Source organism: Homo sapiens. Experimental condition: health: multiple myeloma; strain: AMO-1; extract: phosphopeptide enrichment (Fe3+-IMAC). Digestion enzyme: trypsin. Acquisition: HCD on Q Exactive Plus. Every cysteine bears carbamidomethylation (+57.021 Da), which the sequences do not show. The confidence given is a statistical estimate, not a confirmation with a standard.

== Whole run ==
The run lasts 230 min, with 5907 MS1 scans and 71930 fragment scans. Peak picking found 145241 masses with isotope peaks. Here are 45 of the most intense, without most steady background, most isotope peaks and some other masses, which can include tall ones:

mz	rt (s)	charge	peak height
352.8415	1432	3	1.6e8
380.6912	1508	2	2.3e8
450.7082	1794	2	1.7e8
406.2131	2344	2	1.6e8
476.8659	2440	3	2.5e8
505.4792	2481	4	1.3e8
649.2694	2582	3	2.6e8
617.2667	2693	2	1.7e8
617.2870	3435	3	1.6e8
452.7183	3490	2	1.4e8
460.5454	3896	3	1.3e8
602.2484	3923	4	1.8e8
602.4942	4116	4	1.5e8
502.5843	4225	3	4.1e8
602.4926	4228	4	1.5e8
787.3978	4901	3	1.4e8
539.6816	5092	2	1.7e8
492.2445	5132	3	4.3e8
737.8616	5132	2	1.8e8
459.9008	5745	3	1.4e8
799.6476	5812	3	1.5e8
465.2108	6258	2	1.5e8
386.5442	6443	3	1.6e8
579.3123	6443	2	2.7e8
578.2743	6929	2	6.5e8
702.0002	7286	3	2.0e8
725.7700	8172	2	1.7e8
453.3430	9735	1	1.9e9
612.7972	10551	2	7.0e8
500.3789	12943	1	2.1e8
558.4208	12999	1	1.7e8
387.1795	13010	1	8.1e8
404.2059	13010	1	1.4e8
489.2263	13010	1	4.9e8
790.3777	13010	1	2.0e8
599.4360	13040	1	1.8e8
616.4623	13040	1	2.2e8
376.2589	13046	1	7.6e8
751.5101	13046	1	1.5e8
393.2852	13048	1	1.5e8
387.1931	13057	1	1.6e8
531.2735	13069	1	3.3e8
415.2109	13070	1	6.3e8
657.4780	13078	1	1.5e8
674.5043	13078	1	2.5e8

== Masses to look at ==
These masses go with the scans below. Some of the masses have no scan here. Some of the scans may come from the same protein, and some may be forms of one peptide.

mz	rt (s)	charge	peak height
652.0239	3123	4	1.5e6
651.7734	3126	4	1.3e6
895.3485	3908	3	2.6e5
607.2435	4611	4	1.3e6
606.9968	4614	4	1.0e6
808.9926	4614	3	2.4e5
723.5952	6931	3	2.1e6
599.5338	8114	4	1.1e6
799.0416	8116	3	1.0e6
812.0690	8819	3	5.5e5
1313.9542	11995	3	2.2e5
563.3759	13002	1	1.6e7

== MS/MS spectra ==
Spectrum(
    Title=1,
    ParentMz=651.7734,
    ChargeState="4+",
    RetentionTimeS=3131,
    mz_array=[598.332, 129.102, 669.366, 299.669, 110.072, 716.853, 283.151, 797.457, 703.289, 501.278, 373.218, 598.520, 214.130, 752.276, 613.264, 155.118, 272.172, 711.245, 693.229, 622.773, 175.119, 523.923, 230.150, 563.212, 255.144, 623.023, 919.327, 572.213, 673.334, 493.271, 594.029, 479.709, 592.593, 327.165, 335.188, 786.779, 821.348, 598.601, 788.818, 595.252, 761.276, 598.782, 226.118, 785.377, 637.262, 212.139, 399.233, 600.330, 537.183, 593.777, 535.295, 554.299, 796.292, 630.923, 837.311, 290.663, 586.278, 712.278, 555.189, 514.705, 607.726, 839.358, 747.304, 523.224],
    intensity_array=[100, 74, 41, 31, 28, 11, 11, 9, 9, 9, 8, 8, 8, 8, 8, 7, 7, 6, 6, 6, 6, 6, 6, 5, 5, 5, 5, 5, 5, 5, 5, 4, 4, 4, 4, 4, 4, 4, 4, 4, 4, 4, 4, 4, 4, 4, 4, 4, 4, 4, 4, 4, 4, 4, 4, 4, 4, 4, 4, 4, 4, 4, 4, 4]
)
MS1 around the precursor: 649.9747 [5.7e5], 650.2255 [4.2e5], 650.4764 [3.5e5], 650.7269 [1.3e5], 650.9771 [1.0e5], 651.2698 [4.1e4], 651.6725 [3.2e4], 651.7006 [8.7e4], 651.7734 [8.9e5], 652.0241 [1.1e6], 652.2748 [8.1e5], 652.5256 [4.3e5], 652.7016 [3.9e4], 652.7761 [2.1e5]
Peptide call: RGS(+79.97)SSSS(+79.97)PEHSASSDSTKAPQTPR (confidence 55%) / RGS(+79.97)SSS(+79.97)SPEHSASSDSTKAPQTPR (confidence 10%) / RGSS(+79.97)SSS(+79.97)PEHSASSDSTKAPQTPR (confidence 10%) / RGS(+79.97)S(+79.97)SSSPEHSASSDSTKAPQTPR (confidence 5%)
Too few site-determining ions to place the modification firmly.
Identified fragments (top candidate):
175.12  y1+
272.17  y2+
373.22  y3+
501.28  y4+
598.33  y5+
299.67  y5++
669.37  y6+
335.19  y6++
797.46  y7+
399.23  y7++
493.27  y9++
673.33  y13++
716.85  y14++
785.38  y15++
523.92  y15+++
214.13  b2+
555.19  b5+
255.14  y2-NH3+
290.66  y5-H2O++
283.15  b3-H3PO4+
537.18  b5-H2O+
711.25  b7-H3PO4+
761.28  b15-H3PO4++
212.14  internal TK-H2O
226.12  internal PQ
230.15  internal TK
327.17  internal PQT
110.07  H immonium

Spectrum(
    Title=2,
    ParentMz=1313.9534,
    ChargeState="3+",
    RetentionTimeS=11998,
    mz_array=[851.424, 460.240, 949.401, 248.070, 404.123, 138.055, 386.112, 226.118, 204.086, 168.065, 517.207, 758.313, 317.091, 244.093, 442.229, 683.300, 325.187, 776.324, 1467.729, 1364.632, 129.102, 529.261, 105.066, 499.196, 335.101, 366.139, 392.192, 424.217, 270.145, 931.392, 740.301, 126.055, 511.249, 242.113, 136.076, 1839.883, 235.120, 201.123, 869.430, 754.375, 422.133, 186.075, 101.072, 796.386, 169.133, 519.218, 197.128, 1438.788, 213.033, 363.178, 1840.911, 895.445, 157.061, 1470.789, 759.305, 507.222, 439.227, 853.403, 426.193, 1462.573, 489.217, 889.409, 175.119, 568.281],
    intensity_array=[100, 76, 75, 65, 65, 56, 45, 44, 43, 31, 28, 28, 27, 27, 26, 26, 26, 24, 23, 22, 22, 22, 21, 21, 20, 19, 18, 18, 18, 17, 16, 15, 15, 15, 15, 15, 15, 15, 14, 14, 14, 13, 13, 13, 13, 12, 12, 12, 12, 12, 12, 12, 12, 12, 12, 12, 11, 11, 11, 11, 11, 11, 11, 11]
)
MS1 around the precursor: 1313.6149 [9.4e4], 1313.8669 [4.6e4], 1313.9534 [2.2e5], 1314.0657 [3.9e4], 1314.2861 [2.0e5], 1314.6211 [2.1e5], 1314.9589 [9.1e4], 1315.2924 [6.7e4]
Peptide call: SCSSISTALPQVNEDLVSLPHQLPEASEPPQS(+79.97)PSEK picked at isotope +1 (confidence 90%)
Identified fragments:
460.24  y4+
949.40  y8+
248.07  b2+
335.10  b3+
422.13  b4+
129.10  y1-H2O+
442.23  y4-H2O+
529.26  y5-H3PO4+
754.38  y7-H3PO4+
851.42  y8-H3PO4+
931.39  y8-H2O+
1364.63  y13-H3PO4+
1839.88  y17-H3PO4+
1467.73  y27-H3PO4++
317.09  b3-H2O+
404.12  b4-H2O+
517.21  b5-H2O+
776.32  b8-H2O+
889.41  b9-H2O+
201.12  internal SI
226.12  internal PQ
235.12  internal PH
244.09  internal NE
325.19  internal PQV
363.18  internal PHQ
439.23  internal PQVN
683.30  internal PQVNED
101.07  Q immonium

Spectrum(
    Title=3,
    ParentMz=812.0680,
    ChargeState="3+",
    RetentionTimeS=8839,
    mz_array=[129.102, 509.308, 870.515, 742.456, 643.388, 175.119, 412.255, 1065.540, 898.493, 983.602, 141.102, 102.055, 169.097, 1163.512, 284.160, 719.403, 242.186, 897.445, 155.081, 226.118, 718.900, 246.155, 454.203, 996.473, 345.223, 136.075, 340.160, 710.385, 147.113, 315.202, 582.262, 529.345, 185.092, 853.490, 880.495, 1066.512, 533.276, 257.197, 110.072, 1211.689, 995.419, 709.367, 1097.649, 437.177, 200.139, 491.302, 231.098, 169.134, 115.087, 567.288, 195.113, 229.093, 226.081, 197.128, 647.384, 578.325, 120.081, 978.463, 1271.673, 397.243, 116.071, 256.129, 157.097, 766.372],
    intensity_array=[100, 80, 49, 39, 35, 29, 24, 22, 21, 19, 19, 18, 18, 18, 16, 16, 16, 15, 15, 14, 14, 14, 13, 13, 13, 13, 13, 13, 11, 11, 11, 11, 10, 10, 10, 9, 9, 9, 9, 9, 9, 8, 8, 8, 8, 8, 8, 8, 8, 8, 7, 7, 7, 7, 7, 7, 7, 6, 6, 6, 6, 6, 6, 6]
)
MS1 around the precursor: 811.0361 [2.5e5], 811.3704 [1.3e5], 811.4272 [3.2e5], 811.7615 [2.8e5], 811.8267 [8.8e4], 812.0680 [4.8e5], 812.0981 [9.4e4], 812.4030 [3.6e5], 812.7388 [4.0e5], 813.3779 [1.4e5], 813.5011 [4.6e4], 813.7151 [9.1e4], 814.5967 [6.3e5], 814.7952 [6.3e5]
Peptide call: LKSPVLSNTTTEPASTMS(+79.97)PPPAK (confidence 85%)
Identified fragments:
147.11  y1+
315.20  y3+
412.26  y4+
509.31  y5+
995.42  y9+
1163.51  y11+
582.26  y11++
242.19  b2+
1271.67  b12+
129.10  y1-H2O+
200.14  y2-H2O+
578.33  y6-H3PO4+
709.37  y7-H3PO4+
897.45  y9-H3PO4+
1065.54  y11-H3PO4+
533.28  y11-H3PO4++
256.13  internal PAS
284.16  internal SPV
397.24  internal SPVL
102.06  E immonium

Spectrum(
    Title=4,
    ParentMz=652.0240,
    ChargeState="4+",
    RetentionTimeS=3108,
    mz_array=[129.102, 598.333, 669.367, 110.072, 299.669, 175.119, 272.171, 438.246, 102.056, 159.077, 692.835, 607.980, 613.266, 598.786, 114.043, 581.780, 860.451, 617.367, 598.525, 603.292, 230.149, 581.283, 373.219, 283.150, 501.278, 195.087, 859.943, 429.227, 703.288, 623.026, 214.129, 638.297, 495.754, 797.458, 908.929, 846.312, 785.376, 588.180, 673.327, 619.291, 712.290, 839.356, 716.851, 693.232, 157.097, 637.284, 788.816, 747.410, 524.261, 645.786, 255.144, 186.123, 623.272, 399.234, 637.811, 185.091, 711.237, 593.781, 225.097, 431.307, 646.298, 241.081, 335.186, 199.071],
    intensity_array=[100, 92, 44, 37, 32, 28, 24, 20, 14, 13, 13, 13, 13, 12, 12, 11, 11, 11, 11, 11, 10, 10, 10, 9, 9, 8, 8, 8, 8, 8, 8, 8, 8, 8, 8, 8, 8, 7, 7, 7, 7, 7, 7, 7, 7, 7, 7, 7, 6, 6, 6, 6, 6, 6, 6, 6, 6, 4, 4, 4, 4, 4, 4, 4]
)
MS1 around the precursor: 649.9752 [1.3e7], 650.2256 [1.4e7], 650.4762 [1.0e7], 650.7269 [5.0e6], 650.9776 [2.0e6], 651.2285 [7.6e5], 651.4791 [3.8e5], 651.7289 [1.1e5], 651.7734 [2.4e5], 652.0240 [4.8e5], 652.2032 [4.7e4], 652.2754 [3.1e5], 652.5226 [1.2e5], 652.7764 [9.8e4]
Peptide call: RGS(+79.97)SSSS(+79.97)PEHSASSDSTKAPQTPR picked at isotope +1 (confidence 35%) / RGSSSS(+79.97)S(+79.97)PEHSASSDSTKAPQTPR picked at isotope +1 (confidence 10%) / RGSS(+79.97)SSS(+79.97)PEHSASSDSTKAPQTPR picked at isotope +1 (confidence 10%) / RGS(+79.97)S(+79.97)SSSPEHSASSDSTKAPQTPR picked at isotope +1 (confidence 10%)
Too few site-determining ions to place the modification firmly.
Identified fragments (top candidate):
175.12  y1+
272.17  y2+
373.22  y3+
501.28  y4+
598.33  y5+
299.67  y5++
669.37  y6+
335.19  y6++
797.46  y7+
399.23  y7++
637.81  y12++
673.33  y13++
716.85  y14++
785.38  y15++
214.13  b2+
255.14  y2-NH3+
283.15  b3-H3PO4+
711.24  b7-H3PO4+
159.08  internal SA
225.10  internal HS
230.15  internal TK
102.06  E immonium
110.07  H immonium

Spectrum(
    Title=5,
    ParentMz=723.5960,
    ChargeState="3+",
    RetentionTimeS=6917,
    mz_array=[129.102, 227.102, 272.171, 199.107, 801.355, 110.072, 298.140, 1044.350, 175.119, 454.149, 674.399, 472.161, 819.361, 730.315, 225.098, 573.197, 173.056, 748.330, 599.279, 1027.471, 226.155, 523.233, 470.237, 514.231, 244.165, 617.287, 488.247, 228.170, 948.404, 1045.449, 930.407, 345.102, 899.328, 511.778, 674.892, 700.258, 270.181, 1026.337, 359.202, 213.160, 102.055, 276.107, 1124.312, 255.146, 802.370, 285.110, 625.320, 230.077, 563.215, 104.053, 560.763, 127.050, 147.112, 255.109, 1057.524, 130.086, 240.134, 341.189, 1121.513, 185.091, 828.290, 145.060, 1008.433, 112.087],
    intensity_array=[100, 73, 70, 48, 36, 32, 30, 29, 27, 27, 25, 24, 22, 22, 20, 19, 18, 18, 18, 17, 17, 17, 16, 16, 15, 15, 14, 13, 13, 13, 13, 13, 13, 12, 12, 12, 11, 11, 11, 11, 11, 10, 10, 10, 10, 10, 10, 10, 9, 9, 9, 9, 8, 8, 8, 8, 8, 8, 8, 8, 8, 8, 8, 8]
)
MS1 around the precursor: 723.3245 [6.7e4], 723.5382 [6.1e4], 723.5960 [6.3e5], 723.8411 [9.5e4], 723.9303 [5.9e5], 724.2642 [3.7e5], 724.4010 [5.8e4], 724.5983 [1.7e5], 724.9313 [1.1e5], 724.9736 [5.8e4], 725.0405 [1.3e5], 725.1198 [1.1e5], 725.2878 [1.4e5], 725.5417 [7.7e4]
Peptide call: HSCSPMGDGDPEAMEES(+79.97)PR (confidence 75%) / HSCS(+79.97)PMGDGDPEAMEESPR (confidence 25%)
Too few site-determining ions to place the modification firmly.
Identified fragments (top candidate):
175.12  y1+
272.17  y2+
828.29  y6+
899.33  y7+
563.22  y9++
225.10  b2+
472.16  b4+
285.11  b5++
700.26  b6+
1044.35  b10+
255.15  y2-NH3+
341.19  y3-H3PO4+
470.24  y4-H3PO4+
599.28  y5-H3PO4+
730.32  y6-H3PO4+
801.36  y7-H3PO4+
930.41  y8-H3PO4+
514.23  y9-H3PO4++
454.15  b4-H2O+
276.11  b5-H2O++
1026.34  b10-H2O+
145.06  internal GD-CO
173.06  internal GD
185.09  internal SP
199.11  internal PE-CO
227.10  internal PE
230.08  internal GDG
298.14  internal PEA
345.10  internal GDGD
573.20  internal PMGDGD
102.06  E immonium
104.05  M immonium
110.07  H immonium
112.09  R-NH3 immonium

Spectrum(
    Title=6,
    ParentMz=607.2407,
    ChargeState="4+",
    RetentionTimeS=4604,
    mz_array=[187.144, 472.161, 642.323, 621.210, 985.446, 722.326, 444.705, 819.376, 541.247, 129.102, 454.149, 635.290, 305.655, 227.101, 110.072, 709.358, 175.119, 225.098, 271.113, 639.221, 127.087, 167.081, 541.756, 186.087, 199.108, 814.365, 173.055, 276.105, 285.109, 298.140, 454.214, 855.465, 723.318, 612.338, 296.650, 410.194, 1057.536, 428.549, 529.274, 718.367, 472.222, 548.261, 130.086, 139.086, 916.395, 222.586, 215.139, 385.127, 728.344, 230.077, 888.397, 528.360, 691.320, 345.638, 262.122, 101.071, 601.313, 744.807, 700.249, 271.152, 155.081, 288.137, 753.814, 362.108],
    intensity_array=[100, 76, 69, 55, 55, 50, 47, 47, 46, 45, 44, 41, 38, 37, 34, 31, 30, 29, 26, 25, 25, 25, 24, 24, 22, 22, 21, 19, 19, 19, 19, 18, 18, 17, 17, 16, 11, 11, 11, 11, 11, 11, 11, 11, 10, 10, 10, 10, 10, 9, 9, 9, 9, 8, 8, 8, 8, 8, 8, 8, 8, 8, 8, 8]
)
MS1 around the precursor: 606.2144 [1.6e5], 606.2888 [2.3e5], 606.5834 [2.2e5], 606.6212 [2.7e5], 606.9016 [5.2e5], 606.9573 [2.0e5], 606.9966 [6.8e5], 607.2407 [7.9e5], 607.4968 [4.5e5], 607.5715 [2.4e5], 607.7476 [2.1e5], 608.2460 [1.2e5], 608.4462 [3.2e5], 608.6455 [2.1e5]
Peptide call: HSCSPMGDGDPEAMEES(+79.97)PRKK picked at isotope +1 (confidence 90%)
Identified fragments:
528.36  y4+
691.32  y11++
225.10  b2+
385.13  b3+
472.16  b4+
285.11  b5++
700.25  b6+
129.10  y1-H2O+
130.09  y1-NH3+
855.47  y7-H3PO4+
1057.54  y9-H3PO4+
529.27  y9-H3PO4++
642.32  y11-H3PO4++
728.34  y13-H3PO4++
814.37  y15-H3PO4++
454.15  b4-H2O+
276.11  b5-H2O++
230.08  internal GDG
298.14  internal PEA
110.07  H immonium

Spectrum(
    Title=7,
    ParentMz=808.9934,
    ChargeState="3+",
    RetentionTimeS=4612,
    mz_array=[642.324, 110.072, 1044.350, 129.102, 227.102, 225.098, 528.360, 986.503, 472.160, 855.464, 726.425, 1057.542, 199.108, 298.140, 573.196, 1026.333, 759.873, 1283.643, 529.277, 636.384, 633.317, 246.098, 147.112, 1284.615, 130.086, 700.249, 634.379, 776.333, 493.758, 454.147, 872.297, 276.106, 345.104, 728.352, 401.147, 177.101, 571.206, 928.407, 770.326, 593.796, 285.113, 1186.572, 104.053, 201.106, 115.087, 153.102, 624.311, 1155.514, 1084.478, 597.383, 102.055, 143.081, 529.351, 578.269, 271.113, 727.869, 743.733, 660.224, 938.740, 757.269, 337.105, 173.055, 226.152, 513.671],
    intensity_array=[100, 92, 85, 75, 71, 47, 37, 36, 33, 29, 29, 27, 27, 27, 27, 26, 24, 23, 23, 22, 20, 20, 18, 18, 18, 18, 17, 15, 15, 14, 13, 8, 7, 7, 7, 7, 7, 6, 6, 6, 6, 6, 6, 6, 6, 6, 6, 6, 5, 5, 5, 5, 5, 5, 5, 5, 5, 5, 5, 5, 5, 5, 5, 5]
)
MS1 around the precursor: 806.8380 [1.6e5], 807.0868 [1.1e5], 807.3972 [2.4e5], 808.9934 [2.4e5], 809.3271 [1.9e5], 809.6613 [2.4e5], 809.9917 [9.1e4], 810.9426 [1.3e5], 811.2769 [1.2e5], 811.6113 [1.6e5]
Peptide call: HSCSPMGDGDPEAMEES(+79.97)PRKK (confidence 99%)
Identified fragments:
147.11  y1+
528.36  y4+
1084.48  y8+
1155.51  y9+
578.27  y9++
225.10  b2+
472.16  b4+
285.11  b5++
700.25  b6+
757.27  b7+
872.30  b8+
1044.35  b10+
571.21  b11++
129.10  y1-H2O+
130.09  y1-NH3+
597.38  y5-H3PO4+
726.43  y6-H3PO4+
855.46  y7-H3PO4+
986.50  y8-H3PO4+
493.76  y8-H3PO4++
1057.54  y9-H3PO4+
529.28  y9-H3PO4++
1186.57  y10-H3PO4+
593.80  y10-H3PO4++
1283.64  y11-H3PO4+
642.32  y11-H3PO4++
728.35  y13-H3PO4++
928.41  y17-H3PO4++
454.15  b4-H2O+
276.11  b5-H2O++
1026.33  b10-H2O+
513.67  b10-H2O++
776.33  precursor-H3PO4+++
173.06  internal GD
199.11  internal PE-CO
227.10  internal PE
298.14  internal PEA
345.10  internal GDGD
401.15  internal PMGD
573.20  internal PMGDGD
102.06  E immonium
104.05  M immonium
110.07  H immonium

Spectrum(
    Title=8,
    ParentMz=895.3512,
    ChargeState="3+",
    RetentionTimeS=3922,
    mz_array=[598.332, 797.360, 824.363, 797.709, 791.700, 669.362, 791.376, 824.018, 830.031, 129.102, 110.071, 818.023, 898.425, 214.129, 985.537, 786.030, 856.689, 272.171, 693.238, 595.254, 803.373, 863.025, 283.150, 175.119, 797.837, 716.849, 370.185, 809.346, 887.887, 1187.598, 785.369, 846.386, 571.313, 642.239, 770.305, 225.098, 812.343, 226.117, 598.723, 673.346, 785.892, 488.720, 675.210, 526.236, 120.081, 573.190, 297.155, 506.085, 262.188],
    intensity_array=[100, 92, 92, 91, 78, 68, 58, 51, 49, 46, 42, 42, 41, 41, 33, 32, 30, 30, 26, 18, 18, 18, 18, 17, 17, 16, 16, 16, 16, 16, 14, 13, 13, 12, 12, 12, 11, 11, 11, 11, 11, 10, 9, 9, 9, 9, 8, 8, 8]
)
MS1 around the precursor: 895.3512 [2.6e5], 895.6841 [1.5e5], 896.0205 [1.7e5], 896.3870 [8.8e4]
Peptide call: RGS(+79.97)SS(+79.97)SS(+79.97)PEHSASSDSTKAPQTPR (confidence 45%) / RGSS(+79.97)S(+79.97)SS(+79.97)PEHSASSDSTKAPQTPR (confidence 20%) / RGS(+79.97)S(+79.97)SSS(+79.97)PEHSASSDSTKAPQTPR (confidence 15%) / RGS(+79.97)SS(+79.97)S(+79.97)SPEHSASSDSTKAPQTPR (confidence 10%)
Too few site-determining ions to place the modification firmly.
Identified fragments (top candidate):
175.12  y1+
272.17  y2+
598.33  y5+
669.36  y6+
985.54  y9+
1187.60  y11+
673.35  y13++
716.85  y14++
785.37  y15++
898.43  y17++
214.13  b2+
283.15  b3-H3PO4+
370.19  b4-H3PO4+
297.16  internal APQ
110.07  H immonium

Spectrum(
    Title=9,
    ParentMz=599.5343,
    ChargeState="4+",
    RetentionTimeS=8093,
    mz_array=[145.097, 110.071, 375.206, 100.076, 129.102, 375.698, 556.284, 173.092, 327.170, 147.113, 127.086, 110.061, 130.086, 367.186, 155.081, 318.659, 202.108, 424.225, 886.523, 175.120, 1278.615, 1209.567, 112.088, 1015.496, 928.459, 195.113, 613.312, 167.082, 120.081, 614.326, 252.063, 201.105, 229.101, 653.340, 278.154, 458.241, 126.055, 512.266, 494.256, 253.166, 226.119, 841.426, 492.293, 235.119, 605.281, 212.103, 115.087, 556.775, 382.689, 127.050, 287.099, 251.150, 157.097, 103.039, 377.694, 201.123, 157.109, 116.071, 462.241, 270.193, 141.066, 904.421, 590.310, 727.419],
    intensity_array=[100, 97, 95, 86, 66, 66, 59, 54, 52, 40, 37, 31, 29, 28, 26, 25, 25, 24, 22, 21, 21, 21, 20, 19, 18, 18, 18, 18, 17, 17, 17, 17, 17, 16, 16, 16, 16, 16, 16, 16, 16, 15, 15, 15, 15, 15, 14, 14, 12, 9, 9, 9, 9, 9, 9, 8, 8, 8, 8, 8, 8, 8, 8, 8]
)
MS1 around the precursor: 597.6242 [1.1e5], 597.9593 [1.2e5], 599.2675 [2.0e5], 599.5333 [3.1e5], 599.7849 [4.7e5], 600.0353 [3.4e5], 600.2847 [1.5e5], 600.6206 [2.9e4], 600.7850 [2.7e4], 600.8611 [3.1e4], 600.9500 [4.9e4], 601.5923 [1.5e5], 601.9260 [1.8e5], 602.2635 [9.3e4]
Peptide call: ATGNDLRPPPPS(+79.97)PSSDLTHPMK (confidence 98%)
Identified fragments:
147.11  y1+
278.15  y2+
375.21  y3+
512.27  y4+
613.31  y5+
841.43  y7+
928.46  y8+
1015.50  y9+
556.78  y10++
173.09  b2+
129.10  y1-H2O+
130.09  y1-NH3+
494.26  y4-H2O+
1278.62  y12-H3PO4+
155.08  b2-H2O+
212.10  b3-H2O+
145.10  a2+
287.10  internal GND
110.07  H immonium
112.09  R-NH3 immonium

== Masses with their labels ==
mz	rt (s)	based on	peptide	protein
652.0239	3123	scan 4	RGS(+79.97)SSSS(+79.97)PEHSASSDSTKAPQTPR picked at isotope +1 (only a guess)	USP36, if the peptide is right
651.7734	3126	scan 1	RGS(+79.97)SSSS(+79.97)PEHSASSDSTKAPQTPR (uncertain)	USP36, if the peptide is right
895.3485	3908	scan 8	RGS(+79.97)SS(+79.97)SS(+79.97)PEHSASSDSTKAPQTPR (site uncertain)	USP36
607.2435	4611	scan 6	HSCSPMGDGDPEAMEES(+79.97)PRKK picked at isotope +1	USP36
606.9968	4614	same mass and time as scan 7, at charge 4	HSCSPMGDGDPEAMEES(+79.97)PRKK	USP36
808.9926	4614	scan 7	HSCSPMGDGDPEAMEES(+79.97)PRKK	USP36
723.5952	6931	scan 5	HSCSPMGDGDPEAMEES(+79.97)PR (site uncertain)	USP36
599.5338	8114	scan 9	ATGNDLRPPPPS(+79.97)PSSDLTHPMK	USP36
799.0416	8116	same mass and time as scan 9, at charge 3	ATGNDLRPPPPS(+79.97)PSSDLTHPMK	USP36
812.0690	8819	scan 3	LKSPVLSNTTTEPASTMS(+79.97)PPPAK	USP36
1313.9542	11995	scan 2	SCSSISTALPQVNEDLVSLPHQLPEASEPPQS(+79.97)PSEK picked at isotope +1	USP36
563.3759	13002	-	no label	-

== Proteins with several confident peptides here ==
- Scans 2, 3, 5, 6, 7, 8 and 9: 6 peptides of Ubiquitin carboxyl-terminal hydrolase 36 (USP36, Q9P275). These scans cover residues 608-631, 665-687, 702-723, 776-811 and 936-956 of its 1123 residues. Scans 1 and 4 may belong here too.